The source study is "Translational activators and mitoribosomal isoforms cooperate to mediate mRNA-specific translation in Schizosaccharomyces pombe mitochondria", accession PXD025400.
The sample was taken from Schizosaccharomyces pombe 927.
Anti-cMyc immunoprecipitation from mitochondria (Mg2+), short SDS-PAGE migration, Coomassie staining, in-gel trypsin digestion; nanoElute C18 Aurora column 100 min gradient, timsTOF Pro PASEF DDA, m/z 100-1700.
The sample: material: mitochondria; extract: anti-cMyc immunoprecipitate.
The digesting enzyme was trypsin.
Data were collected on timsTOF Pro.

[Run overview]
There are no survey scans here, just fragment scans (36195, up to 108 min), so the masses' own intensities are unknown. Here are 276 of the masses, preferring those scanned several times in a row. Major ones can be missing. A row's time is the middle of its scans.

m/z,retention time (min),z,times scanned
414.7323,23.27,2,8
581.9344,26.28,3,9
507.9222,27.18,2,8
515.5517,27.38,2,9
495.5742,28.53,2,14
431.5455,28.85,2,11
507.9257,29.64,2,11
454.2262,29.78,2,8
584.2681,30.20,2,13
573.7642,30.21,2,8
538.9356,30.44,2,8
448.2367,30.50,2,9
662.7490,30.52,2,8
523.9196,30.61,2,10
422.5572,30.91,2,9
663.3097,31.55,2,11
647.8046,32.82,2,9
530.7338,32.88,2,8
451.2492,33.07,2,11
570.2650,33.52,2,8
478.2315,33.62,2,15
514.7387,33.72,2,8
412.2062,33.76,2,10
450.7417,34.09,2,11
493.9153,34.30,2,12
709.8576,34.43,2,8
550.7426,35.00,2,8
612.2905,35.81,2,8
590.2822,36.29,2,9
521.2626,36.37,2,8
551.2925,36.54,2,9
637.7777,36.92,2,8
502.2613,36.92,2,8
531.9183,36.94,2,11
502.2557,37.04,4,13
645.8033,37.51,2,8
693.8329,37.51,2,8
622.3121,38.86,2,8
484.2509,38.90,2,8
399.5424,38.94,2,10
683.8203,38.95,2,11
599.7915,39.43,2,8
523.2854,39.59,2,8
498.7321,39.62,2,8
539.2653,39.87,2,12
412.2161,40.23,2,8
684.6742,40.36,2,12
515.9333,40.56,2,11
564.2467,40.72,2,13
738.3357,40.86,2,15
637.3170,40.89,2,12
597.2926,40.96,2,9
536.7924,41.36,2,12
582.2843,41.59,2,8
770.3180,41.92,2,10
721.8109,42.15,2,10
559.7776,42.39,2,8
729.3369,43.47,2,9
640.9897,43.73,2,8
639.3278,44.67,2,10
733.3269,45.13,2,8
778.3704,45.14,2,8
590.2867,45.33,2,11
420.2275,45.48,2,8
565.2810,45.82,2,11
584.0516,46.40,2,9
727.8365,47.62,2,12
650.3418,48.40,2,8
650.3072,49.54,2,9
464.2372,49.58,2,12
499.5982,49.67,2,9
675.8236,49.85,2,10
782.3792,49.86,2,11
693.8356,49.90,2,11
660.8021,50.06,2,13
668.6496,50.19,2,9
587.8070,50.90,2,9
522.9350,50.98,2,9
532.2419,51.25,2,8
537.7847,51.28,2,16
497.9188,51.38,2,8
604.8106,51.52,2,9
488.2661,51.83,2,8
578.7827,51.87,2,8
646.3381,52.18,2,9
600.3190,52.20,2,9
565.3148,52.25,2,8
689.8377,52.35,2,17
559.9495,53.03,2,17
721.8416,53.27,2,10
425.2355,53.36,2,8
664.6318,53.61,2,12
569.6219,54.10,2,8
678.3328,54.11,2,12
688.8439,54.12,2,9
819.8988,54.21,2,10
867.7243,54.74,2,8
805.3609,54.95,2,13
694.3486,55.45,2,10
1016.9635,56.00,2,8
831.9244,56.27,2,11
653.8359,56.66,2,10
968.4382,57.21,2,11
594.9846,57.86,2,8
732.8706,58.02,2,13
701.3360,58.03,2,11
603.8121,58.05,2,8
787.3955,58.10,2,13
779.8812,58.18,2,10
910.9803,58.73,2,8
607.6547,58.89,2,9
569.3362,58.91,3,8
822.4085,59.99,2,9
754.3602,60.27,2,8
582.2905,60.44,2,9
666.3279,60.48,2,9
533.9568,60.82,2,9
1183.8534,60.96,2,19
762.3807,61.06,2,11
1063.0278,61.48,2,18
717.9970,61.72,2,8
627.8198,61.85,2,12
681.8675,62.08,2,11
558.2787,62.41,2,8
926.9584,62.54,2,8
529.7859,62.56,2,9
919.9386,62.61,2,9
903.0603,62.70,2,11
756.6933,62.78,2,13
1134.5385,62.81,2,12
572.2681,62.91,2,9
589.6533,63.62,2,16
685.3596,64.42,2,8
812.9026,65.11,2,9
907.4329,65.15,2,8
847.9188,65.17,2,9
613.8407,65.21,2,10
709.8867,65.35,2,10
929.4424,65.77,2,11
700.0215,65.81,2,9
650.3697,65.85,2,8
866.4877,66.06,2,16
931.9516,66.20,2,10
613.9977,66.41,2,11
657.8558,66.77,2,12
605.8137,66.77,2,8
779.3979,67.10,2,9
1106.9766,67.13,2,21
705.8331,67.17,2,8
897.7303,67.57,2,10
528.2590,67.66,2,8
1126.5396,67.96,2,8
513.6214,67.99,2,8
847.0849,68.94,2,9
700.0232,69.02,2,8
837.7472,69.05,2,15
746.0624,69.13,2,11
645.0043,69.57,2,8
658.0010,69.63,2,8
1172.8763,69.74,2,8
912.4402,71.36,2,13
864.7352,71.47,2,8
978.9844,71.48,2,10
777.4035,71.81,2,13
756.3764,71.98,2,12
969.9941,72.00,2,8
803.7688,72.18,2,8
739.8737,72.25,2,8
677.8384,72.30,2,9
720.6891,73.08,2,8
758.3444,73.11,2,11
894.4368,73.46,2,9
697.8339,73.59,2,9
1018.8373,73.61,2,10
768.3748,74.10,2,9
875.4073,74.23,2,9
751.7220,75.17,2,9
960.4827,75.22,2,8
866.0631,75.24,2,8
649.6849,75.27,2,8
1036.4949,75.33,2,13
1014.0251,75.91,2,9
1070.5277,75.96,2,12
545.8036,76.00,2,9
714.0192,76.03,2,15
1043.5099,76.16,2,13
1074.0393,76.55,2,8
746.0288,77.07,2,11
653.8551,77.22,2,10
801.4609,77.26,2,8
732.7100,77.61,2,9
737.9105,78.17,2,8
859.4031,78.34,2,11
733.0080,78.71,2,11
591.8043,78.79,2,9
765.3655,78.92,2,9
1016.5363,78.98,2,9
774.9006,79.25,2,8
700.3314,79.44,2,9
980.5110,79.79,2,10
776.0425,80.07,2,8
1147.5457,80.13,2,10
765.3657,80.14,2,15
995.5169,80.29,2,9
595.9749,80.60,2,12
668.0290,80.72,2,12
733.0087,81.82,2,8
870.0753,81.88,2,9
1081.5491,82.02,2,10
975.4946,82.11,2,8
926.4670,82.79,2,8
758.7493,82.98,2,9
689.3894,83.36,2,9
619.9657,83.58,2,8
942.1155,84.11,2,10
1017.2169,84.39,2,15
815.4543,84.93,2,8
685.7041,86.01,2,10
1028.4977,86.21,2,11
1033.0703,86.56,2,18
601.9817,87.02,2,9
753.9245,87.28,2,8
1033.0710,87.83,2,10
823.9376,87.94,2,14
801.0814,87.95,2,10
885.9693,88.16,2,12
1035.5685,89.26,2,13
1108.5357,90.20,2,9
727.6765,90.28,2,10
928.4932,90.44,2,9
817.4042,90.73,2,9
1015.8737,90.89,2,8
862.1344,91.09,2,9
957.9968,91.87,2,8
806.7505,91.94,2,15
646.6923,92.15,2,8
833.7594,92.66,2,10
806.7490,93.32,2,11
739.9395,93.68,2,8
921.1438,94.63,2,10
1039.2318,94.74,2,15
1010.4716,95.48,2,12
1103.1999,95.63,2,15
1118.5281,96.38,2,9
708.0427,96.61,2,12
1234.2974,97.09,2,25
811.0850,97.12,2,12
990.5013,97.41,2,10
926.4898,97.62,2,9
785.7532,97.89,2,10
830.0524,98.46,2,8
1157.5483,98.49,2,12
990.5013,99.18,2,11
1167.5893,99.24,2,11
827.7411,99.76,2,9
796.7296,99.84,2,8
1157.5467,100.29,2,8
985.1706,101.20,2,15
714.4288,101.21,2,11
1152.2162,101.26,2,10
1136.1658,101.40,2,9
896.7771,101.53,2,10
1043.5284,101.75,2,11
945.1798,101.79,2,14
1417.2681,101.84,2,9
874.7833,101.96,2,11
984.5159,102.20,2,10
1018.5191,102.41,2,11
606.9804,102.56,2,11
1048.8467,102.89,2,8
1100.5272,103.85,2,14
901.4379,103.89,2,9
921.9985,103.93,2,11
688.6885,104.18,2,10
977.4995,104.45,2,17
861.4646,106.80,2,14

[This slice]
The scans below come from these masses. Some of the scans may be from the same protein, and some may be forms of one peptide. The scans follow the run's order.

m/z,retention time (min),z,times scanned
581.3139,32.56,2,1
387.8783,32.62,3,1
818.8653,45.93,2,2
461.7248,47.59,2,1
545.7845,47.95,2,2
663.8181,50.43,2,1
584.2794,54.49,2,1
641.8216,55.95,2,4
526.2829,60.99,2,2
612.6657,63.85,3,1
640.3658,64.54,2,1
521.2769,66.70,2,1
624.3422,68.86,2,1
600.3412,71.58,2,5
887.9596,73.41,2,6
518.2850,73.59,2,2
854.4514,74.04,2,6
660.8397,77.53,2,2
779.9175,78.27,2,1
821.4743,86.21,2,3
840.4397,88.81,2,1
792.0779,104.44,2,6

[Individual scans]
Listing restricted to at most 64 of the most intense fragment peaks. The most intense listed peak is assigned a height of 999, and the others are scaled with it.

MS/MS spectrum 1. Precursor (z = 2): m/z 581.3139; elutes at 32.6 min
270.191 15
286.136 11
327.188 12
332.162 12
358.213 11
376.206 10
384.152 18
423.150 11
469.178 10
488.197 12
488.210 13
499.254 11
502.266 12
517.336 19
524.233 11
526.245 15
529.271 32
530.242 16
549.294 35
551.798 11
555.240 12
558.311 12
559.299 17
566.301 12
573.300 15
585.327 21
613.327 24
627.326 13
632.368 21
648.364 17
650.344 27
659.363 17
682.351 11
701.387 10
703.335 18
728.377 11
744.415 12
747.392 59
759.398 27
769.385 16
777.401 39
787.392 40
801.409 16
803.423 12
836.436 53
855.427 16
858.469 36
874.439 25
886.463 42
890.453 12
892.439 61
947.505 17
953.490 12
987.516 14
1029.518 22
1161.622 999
Identified fragments: y5 at 549.29, y6 at 648.36, y7 at 777.40, y8 at 892.44, b2 at 270.19, b5 at 613.33, b7 at 787.39, b8 at 886.46, b9 at 987.52, y3-NH3 at 358.21, y7-H2O at 759.40, y8-H2O at 874.44, b6-H2O at 682.35, b7-H2O at 769.39, a8 at 858.47, prec at 1161.62
Proposed sequence: LRDEVSSVTR - 0.99
From: Putative enoyl reductase C646.07c (SPBC646.07c, O94511)

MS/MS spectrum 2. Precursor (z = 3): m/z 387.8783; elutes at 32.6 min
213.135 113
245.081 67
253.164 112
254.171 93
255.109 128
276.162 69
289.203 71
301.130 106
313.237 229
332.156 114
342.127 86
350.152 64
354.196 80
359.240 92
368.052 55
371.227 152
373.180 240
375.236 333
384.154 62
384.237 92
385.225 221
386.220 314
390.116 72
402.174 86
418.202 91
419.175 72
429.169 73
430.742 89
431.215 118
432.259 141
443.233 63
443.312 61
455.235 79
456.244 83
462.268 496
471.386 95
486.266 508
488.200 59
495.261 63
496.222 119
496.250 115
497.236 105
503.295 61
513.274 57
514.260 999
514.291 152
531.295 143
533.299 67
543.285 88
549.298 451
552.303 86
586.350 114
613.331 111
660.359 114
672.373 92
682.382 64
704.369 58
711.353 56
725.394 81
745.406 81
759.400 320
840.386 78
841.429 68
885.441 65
Identified fragments: y2 at 276.16, y3 at 375.24, y4 at 462.27, y5 at 549.30, b3 at 385.23, b4 at 514.26, b5 at 613.33, y5-H2O at 531.30, y7-H2O at 759.40, b2-NH3 at 253.16, b4-H2O at 496.25, b4-NH3 at 497.24, a4 at 486.27
Proposed sequence: LRDEVSSVTR - 0.99
From: Putative enoyl reductase C646.07c (SPBC646.07c, O94511)

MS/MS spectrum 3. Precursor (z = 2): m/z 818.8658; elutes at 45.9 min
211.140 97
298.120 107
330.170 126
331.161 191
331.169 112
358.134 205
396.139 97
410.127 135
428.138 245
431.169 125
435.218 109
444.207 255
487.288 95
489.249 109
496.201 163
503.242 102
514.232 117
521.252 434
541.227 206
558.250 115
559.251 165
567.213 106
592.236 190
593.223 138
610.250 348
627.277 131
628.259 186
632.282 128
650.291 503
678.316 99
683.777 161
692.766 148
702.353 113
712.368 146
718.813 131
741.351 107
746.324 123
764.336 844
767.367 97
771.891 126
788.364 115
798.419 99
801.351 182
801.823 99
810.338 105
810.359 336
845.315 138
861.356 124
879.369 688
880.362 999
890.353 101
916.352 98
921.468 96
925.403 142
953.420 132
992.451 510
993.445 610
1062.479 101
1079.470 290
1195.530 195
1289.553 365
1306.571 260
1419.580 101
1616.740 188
Identified fragments: y4 at 521.25, y5 at 650.29, y6 at 764.34, y7 at 879.37, y8 at 992.45, y9 at 1079.47, y12++ at 718.81, b3 at 330.17, b4 at 444.21, b5 at 558.25, y4-H2O at 503.24, y5-H2O at 632.28, y6-H2O at 746.32, y7-H2O at 861.36, y11-H2O at 1289.55, y12-NH3 at 1419.58, b5-NH3 at 541.23, b6-H2O at 627.28, b6-NH3 at 628.26, b7-NH3 at 741.35, prec-NH3++ at 810.36, ENN internal at 358.13, y8 isotope at 993.45
Proposed sequence: SLENNSLDNESC(cam)VR - 0.99
From: Aspartyl aminopeptidase 1 (ape4, O36014)

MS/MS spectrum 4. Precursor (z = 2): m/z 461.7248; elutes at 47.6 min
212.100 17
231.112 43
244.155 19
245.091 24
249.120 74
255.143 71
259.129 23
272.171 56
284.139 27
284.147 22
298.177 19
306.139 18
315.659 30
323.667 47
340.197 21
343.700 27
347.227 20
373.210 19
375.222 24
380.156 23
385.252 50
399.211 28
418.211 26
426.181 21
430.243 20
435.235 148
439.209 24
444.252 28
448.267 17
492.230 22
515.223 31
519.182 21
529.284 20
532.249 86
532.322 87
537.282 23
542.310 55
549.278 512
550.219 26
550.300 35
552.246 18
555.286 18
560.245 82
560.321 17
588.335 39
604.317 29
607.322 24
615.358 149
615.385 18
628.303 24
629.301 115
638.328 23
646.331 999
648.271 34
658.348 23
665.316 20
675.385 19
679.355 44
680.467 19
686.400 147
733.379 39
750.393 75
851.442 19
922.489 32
Identified fragments: y2 at 272.17, y3 at 435.24, y4 at 549.28, y5 at 646.33, y5++ at 323.67, y2-NH3 at 255.14, y3-NH3 at 418.21, y4-NH3 at 532.25, y5-NH3 at 629.30, a2 at 249.12
Proposed sequence: EFPNYPR - 0.99
From: Putative enoyl reductase C646.07c (SPBC646.07c, O94511)

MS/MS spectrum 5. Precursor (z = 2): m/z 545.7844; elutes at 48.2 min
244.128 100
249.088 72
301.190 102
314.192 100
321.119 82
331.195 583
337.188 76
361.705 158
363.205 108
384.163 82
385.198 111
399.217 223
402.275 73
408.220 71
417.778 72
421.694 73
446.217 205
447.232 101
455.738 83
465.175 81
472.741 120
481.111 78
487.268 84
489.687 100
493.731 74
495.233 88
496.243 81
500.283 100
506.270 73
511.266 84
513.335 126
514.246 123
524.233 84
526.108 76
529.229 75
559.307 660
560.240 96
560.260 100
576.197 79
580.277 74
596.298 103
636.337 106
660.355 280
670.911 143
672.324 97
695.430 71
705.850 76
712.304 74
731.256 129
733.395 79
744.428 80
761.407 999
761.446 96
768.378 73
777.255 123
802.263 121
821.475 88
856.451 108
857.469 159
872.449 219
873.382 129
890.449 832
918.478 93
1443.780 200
Identified fragments: y3 at 331.20, y4 at 446.22, y5 at 559.31, y6 at 660.36, y7 at 761.41, y8 at 890.45, y8-H2O at 872.45, b5-H2O at 514.25
Proposed sequence: SLETTIDPSK - 0.99
From: Aspartyl aminopeptidase 1 (ape4, O36014)

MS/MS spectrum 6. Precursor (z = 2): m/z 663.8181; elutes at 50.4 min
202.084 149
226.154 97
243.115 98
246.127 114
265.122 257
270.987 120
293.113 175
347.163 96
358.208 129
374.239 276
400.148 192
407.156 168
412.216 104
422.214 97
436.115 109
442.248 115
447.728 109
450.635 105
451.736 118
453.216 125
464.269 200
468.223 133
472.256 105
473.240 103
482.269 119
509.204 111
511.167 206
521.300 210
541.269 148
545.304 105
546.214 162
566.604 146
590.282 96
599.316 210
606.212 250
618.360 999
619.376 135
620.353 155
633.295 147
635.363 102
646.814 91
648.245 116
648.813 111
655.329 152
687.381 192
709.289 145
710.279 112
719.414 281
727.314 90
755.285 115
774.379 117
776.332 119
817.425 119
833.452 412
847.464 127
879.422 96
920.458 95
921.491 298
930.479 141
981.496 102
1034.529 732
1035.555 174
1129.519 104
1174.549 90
Identified fragments: y3 at 374.24, y5 at 618.36, y6 at 719.41, y7 at 833.45, y9 at 1034.53, b2 at 293.11, b3 at 407.16, y8-H2O++ at 451.74, a2 at 265.12, PFLN internal at 472.26
Proposed sequence: YENSNTPFLNK - 0.99
From: Aspartyl aminopeptidase 1 (ape4, O36014)

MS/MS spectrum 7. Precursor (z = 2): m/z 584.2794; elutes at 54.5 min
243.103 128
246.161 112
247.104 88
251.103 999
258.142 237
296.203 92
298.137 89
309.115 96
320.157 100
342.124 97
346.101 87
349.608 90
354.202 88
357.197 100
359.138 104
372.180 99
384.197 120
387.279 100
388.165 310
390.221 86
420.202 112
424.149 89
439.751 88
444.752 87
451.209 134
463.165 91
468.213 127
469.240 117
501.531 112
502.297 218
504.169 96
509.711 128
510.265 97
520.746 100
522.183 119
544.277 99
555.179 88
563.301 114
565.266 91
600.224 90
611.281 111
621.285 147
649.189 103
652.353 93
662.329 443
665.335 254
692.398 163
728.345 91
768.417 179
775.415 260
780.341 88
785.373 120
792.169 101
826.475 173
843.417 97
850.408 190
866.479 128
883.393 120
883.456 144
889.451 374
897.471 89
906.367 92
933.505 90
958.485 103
Identified fragments: y4 at 502.30, y5 at 662.33, y6 at 775.42, y7 at 889.45, y2-NH3 at 258.14, a2 at 251.10, NLC(cam) internal at 388.17
Proposed sequence: DYNLC(cam)LNQK - 0.99
From: Putative enoyl reductase C646.07c (SPBC646.07c, O94511)

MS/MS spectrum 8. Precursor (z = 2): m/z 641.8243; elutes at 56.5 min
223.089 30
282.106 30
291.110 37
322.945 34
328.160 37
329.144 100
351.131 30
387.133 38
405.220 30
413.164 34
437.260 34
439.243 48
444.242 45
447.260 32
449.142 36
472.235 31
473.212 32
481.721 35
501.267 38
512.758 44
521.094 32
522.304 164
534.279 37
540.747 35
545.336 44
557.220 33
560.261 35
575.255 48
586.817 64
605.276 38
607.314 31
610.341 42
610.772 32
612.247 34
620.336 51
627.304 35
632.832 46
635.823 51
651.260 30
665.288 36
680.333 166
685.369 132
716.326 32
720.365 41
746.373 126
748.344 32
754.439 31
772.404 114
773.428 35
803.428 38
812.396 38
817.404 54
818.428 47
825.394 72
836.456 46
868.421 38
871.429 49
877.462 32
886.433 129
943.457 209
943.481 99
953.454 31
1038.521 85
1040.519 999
Identified fragments: y4 at 522.30, y5 at 685.37, y6 at 772.40, y7 at 886.43, y8 at 943.46, y8++ at 472.24, y9 at 1040.52, y7-H2O at 868.42, prec-H2O++ at 632.83
Proposed sequence: IEPGNSYFVTR - 0.99
From: Aspartyl aminopeptidase 1 (ape4, O36014)

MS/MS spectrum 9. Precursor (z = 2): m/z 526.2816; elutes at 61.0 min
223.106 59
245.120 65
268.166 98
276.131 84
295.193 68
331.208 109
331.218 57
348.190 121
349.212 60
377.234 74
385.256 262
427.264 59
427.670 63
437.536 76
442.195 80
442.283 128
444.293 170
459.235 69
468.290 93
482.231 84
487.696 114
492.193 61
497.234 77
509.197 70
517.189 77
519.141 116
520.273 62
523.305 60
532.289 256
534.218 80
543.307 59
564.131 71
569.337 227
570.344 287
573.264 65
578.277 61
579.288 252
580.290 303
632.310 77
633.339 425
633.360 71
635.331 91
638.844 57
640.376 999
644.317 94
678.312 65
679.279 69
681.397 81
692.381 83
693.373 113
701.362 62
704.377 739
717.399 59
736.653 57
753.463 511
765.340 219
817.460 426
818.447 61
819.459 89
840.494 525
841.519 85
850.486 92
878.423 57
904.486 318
Identified fragments: y3 at 385.26, y4 at 532.29, y5 at 633.34, y6 at 704.38, y7 at 817.46, y8 at 904.49, b3 at 348.19, b5 at 520.27, y4-CH4SO at 468.29, y5-CH4SO at 569.34, y6-CH4SO at 640.38, y7-CH4SO at 753.46, y8-CH4SO at 840.49
Proposed sequence: FSLATM(ox)PLR - 0.99
From: Putative enoyl reductase C646.07c (SPBC646.07c, O94511)

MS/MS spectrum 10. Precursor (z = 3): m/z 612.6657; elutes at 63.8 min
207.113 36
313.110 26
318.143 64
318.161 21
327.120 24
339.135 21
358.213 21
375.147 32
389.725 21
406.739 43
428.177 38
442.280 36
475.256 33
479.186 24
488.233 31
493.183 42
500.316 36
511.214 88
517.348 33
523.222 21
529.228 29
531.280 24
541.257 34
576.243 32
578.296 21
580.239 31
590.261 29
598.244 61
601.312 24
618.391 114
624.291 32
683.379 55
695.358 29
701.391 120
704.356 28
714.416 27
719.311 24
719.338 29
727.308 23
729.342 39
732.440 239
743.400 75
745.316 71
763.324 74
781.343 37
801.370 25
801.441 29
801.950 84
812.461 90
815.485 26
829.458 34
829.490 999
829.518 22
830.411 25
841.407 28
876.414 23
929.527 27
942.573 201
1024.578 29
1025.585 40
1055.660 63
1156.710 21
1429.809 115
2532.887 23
Identified fragments: y4 at 517.35, y5 at 618.39, y6 at 732.44, y7 at 829.49, y8 at 942.57, y9 at 1055.66, y10 at 1156.71, y13 at 1429.81, y15++ at 801.44, b8 at 781.34, y4-NH3 at 500.32, y6-NH3++ at 358.21, y7-NH3 at 812.46, y7-NH3++ at 406.74, b3-H2O at 318.14, b8-H2O at 763.32, b9-H2O at 876.41, a2 at 207.11
Proposed sequence: FSTADGTTLLPNTTLRK - 0.99
From: Putative enoyl reductase C646.07c (SPBC646.07c, O94511)

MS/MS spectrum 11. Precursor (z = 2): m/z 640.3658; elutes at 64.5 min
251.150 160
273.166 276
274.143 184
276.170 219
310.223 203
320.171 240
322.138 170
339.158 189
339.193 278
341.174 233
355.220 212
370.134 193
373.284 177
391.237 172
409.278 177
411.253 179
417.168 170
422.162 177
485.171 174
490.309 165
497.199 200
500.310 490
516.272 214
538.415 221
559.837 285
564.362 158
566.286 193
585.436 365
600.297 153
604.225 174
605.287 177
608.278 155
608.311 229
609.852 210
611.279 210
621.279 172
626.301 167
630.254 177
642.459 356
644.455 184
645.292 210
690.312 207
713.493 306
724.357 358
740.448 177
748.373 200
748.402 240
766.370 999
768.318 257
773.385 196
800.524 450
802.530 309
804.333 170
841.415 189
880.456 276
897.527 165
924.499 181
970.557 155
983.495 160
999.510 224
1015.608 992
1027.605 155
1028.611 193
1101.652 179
Identified fragments: y3 at 373.28, y5 at 585.44, y6 at 642.46, y7 at 713.49, y8 at 800.52, y10 at 1015.61, y9-NH3 at 897.53
Proposed sequence: YTTNSAGIVLLK - 0.99
From: Aspartyl aminopeptidase 1 (ape4, O36014)

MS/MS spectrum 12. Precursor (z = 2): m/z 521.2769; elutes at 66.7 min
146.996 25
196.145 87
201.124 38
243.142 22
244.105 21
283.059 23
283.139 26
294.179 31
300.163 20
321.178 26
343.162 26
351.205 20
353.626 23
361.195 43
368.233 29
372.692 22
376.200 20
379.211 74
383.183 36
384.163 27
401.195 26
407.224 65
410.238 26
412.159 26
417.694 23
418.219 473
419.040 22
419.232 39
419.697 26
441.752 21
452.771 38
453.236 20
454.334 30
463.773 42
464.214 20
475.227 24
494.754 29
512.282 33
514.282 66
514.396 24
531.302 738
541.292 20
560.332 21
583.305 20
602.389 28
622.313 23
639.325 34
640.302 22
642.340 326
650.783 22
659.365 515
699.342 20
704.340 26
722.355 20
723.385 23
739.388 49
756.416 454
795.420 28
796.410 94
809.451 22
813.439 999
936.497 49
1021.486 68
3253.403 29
Identified fragments: y2 at 361.20, y3 at 418.22, y4 at 531.30, y5 at 659.37, y6 at 756.42, y7 at 813.44, y7++ at 407.22, y8++ at 463.77, y3-NH3 at 401.20, y4-NH3 at 514.28, y5-NH3 at 642.34, y6-NH3 at 739.39, y7-NH3 at 796.41, a2 at 201.12, prec-H2O++ at 512.28, GPQ internal at 283.14
Proposed sequence: DLGPQIGWR - 0.99
From: Putative enoyl reductase C646.07c (SPBC646.07c, O94511)

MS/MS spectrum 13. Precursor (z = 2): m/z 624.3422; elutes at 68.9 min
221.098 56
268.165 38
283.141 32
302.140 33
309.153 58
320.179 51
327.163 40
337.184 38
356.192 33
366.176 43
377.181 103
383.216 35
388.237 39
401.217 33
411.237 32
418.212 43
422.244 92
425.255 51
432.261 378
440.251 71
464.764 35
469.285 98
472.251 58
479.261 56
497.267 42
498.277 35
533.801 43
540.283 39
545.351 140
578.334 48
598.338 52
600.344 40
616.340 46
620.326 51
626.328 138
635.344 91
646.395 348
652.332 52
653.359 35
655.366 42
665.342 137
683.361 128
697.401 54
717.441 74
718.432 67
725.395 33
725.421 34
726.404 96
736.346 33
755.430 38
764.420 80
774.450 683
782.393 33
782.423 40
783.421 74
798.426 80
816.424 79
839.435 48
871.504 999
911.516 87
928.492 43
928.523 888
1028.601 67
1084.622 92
Identified fragments: y3 at 432.26, y4 at 545.35, y5 at 646.40, y6 at 717.44, y7 at 774.45, y8 at 871.50, y9 at 928.52, y9++ at 464.76, y11 at 1084.62, b4 at 377.18, b9 at 816.42, y11-H2O++ at 533.80, b9-H2O at 798.43, GPGA internal at 283.14, TIW internal at 401.22, PGATI internal at 440.25, PGATIW internal at 626.33
Proposed sequence: YGVGPGATIWVK - 0.99
From: Putative enoyl reductase C646.07c (SPBC646.07c, O94511)

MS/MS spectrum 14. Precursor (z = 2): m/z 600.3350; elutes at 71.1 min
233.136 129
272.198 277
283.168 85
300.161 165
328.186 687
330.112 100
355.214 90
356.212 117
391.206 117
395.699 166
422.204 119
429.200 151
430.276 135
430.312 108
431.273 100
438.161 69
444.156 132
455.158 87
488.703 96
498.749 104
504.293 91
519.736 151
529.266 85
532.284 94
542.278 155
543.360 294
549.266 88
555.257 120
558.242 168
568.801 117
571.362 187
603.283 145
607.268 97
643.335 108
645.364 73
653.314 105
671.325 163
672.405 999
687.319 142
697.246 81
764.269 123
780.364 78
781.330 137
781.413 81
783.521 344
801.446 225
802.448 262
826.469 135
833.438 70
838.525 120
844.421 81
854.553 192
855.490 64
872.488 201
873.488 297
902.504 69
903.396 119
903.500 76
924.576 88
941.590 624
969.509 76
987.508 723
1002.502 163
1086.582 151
Identified fragments: y4 at 430.28, y5 at 543.36, y6 at 672.41, y7 at 801.45, y8 at 872.49, y9 at 987.51, y10 at 1086.58, b3 at 328.19, y9-H2O at 969.51
Proposed sequence: LVDAEELIAAR - 0.99
From: Probable cysteine--tRNA ligase (SPAC29E6.06c, Q09860)

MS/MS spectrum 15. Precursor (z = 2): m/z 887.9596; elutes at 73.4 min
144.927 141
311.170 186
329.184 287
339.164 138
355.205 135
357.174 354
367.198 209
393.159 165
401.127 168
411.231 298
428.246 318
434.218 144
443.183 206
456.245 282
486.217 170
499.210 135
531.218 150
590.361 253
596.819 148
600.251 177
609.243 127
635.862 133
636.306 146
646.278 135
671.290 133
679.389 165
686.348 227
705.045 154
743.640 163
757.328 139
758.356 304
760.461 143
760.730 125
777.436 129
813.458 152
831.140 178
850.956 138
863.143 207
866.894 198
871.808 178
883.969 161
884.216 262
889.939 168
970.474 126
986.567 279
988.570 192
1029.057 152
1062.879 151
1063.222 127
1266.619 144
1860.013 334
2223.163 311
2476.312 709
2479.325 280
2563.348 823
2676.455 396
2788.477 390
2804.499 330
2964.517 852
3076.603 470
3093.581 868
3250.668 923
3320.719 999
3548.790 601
Identified fragments: -
Proposed sequence: unknown

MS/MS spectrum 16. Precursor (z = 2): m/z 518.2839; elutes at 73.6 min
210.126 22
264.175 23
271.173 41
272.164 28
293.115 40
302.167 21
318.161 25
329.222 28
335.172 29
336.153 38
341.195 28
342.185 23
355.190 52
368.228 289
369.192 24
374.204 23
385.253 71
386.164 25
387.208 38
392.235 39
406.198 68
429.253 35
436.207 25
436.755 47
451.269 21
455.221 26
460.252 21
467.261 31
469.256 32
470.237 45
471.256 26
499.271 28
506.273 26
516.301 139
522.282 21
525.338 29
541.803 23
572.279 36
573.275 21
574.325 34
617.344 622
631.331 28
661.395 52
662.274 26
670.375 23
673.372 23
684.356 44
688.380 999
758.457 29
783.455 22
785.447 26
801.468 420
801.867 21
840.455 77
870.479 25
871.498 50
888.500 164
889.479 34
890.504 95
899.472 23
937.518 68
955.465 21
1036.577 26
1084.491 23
Compared with scan 9, the neutral mass is about 16.00 Da lighter. Shared peaks include that scan's y3. Moved by the same mass: scan 9's y4 to 516.30, y5 to 617.34, y6 to 688.38, y7 to 801.47, y8 to 888.50.
Identified fragments: y3 at 385.25, y4 at 516.30, y5 at 617.34, y6 at 688.38, y7 at 801.47, y8 at 888.50, y2-NH3 at 271.17, y3-NH3 at 368.23, y4-NH3 at 499.27, y6-H2O at 670.38, y7-H2O at 783.46, y7-H2O++ at 392.24, y8-H2O at 870.48, MPL internal at 342.19
Proposed sequence: FSLATMPLR - 0.99
From: Putative enoyl reductase C646.07c (SPBC646.07c, O94511)

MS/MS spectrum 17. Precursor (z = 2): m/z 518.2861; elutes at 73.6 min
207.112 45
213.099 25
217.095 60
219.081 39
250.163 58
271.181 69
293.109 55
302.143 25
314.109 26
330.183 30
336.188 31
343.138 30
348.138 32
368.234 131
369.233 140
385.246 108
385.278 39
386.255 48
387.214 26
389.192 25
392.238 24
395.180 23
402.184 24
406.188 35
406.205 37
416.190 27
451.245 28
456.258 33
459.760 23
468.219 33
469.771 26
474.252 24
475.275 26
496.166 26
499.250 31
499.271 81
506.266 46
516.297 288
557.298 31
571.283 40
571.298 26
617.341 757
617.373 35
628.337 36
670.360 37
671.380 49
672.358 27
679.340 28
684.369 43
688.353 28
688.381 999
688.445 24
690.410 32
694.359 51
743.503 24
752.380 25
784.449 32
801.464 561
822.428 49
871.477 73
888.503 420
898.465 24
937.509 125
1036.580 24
The same precursor as scan 16 and at about the same time. Recurring here: scan 16's y4, y5, y6, y7 and y8.
Identified fragments: y4 at 516.30, y5 at 617.34, y6 at 688.38, y7 at 801.46, y8 at 888.50, y3-NH3 at 368.23, y4-NH3 at 499.27, y8-NH3 at 871.48, b2-H2O at 217.10, b3-H2O at 330.18, a2 at 207.11
Proposed sequence: FSLATMPLR - 0.99
From: Putative enoyl reductase C646.07c (SPBC646.07c, O94511)

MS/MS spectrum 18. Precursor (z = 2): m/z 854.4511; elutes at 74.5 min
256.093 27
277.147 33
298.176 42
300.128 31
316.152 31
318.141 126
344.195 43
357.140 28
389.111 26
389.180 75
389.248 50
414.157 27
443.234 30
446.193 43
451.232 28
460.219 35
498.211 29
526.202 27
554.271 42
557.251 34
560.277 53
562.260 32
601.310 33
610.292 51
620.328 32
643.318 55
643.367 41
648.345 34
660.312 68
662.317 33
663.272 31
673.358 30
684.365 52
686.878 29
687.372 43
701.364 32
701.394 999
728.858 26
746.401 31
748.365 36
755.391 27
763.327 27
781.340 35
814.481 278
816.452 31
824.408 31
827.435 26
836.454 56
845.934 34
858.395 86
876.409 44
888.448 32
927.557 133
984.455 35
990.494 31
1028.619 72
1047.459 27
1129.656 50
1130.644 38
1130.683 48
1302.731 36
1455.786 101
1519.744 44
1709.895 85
Against scan 10, this peptide measures about 128.09 Da lighter. The peaks in common include that scan's b8. Moved by the same mass: scan 10's y7 to 701.39 (y6 here), y8 to 814.48 (y7 here), y9 to 927.56 (y8 here), y10 to 1028.62 (y9 here).
Identified fragments: y3 at 389.25, y6 at 701.39, y7 at 814.48, y8 at 927.56, y9 at 1028.62, y10 at 1129.66, y13++ at 686.88, b8 at 781.34, y6-NH3 at 684.37, y14-H2O at 1455.79, b3-H2O at 318.14, b4-H2O at 389.18, b8-H2O at 763.33, b9-H2O at 876.41, prec-NH3++ at 845.93
Proposed sequence: FSTADGTTLLPNTTLR - 0.90
From: Putative enoyl reductase C646.07c (SPBC646.07c, O94511)

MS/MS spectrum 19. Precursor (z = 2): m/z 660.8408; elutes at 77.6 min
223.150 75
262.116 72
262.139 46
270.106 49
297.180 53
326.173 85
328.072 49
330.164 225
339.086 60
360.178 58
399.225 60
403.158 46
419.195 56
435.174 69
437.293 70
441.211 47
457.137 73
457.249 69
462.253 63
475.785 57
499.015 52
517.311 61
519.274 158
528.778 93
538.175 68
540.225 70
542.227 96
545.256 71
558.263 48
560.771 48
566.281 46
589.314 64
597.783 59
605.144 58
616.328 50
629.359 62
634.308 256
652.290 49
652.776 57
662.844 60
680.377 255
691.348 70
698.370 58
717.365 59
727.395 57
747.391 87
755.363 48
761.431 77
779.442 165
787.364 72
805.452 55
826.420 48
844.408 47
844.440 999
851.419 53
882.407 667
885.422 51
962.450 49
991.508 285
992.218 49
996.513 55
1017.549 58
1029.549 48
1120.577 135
Identified fragments: y2 at 262.14, y4 at 462.25, y5 at 519.27, y6 at 634.31, y7 at 747.39, y8 at 844.44, y9 at 991.51, y10++ at 560.77, b3 at 330.16, y8-H2O at 826.42, PLD internal at 326.17
Proposed sequence: SLEFPLDGSIDK - 0.99
From: Putative enoyl reductase C646.07c (SPBC646.07c, O94511)

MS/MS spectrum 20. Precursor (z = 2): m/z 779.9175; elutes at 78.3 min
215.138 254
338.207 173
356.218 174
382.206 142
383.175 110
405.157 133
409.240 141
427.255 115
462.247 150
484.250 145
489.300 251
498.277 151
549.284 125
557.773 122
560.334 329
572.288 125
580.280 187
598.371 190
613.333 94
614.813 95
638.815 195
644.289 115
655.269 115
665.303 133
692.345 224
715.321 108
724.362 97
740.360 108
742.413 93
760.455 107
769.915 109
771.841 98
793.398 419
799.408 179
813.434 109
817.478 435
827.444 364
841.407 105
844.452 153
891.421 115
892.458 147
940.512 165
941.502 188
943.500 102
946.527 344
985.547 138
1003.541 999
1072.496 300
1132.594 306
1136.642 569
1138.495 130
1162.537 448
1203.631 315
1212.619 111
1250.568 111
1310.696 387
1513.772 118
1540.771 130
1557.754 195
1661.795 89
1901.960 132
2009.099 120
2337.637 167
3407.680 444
Identified fragments: y5 at 489.30, y6 at 560.33, y8 at 760.46, y9 at 817.48, y9++ at 409.24, y10 at 946.53, y11 at 1003.54, y12 at 1132.59, y13 at 1203.63, b3 at 356.22, b4 at 427.26, y11-H2O at 985.55, b3-H2O at 338.21, b7-H2O at 724.36, a2 at 215.14
Proposed sequence: ELIAEGEGSLAALTGK - 0.99
From: Probable cysteine--tRNA ligase (SPAC29E6.06c, Q09860)

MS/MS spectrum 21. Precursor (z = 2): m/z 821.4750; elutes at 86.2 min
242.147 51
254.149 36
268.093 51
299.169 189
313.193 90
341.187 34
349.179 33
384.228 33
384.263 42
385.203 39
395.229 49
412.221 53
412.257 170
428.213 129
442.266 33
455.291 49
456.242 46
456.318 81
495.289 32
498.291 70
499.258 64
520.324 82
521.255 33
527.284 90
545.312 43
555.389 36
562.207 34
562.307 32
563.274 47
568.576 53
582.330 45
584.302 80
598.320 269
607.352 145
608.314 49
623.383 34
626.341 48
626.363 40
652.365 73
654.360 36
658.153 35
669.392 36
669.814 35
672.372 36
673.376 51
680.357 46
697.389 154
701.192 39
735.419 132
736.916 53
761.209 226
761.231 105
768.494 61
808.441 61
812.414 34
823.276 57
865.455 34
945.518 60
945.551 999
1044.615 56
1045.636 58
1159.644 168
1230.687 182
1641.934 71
Identified fragments: y4 at 520.32, y5 at 607.35, y6 at 735.42, y8 at 945.55, y9 at 1044.62, y10 at 1159.64, y11 at 1230.69, b3 at 299.17, b4 at 412.26, b6 at 598.32, b7 at 697.39, b4-NH3 at 395.23, b7-NH3 at 680.36, a4 at 384.26, a7 at 669.39, prec at 1641.93, QLAD internal at 428.21, PIQSFV internal at 672.37
Proposed sequence: VAQLADVPIQSFVVR - 0.99
From: Aspartyl aminopeptidase 1 (ape4, O36014)

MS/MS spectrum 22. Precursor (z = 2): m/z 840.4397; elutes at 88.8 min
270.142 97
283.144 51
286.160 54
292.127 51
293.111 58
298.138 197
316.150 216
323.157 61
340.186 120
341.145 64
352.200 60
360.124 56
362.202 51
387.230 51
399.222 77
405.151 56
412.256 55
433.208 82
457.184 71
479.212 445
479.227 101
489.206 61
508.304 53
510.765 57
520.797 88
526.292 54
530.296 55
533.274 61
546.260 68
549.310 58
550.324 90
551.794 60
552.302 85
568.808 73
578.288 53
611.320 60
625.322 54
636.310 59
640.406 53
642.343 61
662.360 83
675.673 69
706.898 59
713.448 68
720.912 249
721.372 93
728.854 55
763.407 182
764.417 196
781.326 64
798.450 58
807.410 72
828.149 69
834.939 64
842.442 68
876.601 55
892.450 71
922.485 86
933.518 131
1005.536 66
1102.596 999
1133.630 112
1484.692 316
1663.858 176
Identified fragments: y4 at 549.31, y6 at 763.41, y8 at 1005.54, y9 at 1102.60, y9++ at 551.79, b3 at 316.15, b4 at 479.21, b5 at 578.29, b3-H2O at 298.14, PEI internal at 340.19
Proposed sequence: VSEYVPEIVDFVQR - 0.90
From: Probable cysteine--tRNA ligase (SPAC29E6.06c, Q09860)

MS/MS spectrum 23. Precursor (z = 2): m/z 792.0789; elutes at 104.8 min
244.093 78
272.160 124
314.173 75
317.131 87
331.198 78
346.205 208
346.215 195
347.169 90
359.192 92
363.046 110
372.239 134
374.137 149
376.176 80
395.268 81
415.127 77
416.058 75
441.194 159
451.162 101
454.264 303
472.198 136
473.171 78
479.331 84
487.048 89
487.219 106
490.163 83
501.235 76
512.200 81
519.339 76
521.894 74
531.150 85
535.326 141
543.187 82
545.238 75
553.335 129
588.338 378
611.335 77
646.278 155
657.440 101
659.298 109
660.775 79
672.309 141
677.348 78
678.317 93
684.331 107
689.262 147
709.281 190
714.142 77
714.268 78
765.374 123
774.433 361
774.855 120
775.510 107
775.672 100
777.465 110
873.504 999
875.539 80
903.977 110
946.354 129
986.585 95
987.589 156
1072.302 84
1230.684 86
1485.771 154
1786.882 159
Identified fragments: -
Proposed sequence: unknown

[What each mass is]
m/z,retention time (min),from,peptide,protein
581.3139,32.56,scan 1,LRDEVSSVTR,SPBC646.07c
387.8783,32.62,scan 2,LRDEVSSVTR,SPBC646.07c
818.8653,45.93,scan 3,SLENNSLDNESC(cam)VR,ape4
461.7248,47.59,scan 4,EFPNYPR,SPBC646.07c
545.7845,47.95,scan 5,SLETTIDPSK,ape4
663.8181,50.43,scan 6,YENSNTPFLNK,ape4
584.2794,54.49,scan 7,DYNLC(cam)LNQK,SPBC646.07c
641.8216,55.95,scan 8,IEPGNSYFVTR,ape4
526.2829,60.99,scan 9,FSLATM(ox)PLR,SPBC646.07c
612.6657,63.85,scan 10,FSTADGTTLLPNTTLRK,SPBC646.07c
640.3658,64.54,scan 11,YTTNSAGIVLLK,ape4
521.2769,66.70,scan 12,DLGPQIGWR,SPBC646.07c
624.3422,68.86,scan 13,YGVGPGATIWVK,SPBC646.07c
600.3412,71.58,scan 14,LVDAEELIAAR,SPAC29E6.06c
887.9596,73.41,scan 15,unlabelled,-
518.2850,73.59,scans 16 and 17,FSLATMPLR,SPBC646.07c
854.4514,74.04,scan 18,FSTADGTTLLPNTTLR,SPBC646.07c
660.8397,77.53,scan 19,SLEFPLDGSIDK,SPBC646.07c
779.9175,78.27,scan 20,ELIAEGEGSLAALTGK,SPAC29E6.06c
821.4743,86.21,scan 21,VAQLADVPIQSFVVR,ape4
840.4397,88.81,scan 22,VSEYVPEIVDFVQR,SPAC29E6.06c
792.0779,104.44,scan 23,unlabelled,-

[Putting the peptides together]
- Scans 1, 2, 4, 7, 9, 10, 12, 13, 16, 17, 18 and 19: 9 peptides of Putative enoyl reductase C646.07c (SPBC646.07c, O94511). These scans cover residues 18-39, 47-84, 112-120, 143-151 and 279-285 of its 295 residues.
- Scans 3, 5, 6, 8, 11 and 21: 6 peptides of Aspartyl aminopeptidase 1 (ape4, O36014). These scans cover residues 57-67, 223-232, 277-290, 356-366, 378-389 and 391-405 of its 473 residues.
- Scans 14, 20 and 22: 3 peptides of Probable cysteine--tRNA ligase (SPAC29E6.06c, Q09860). These scans cover residues 247-260, 301-316 and 645-655 of its 754 residues.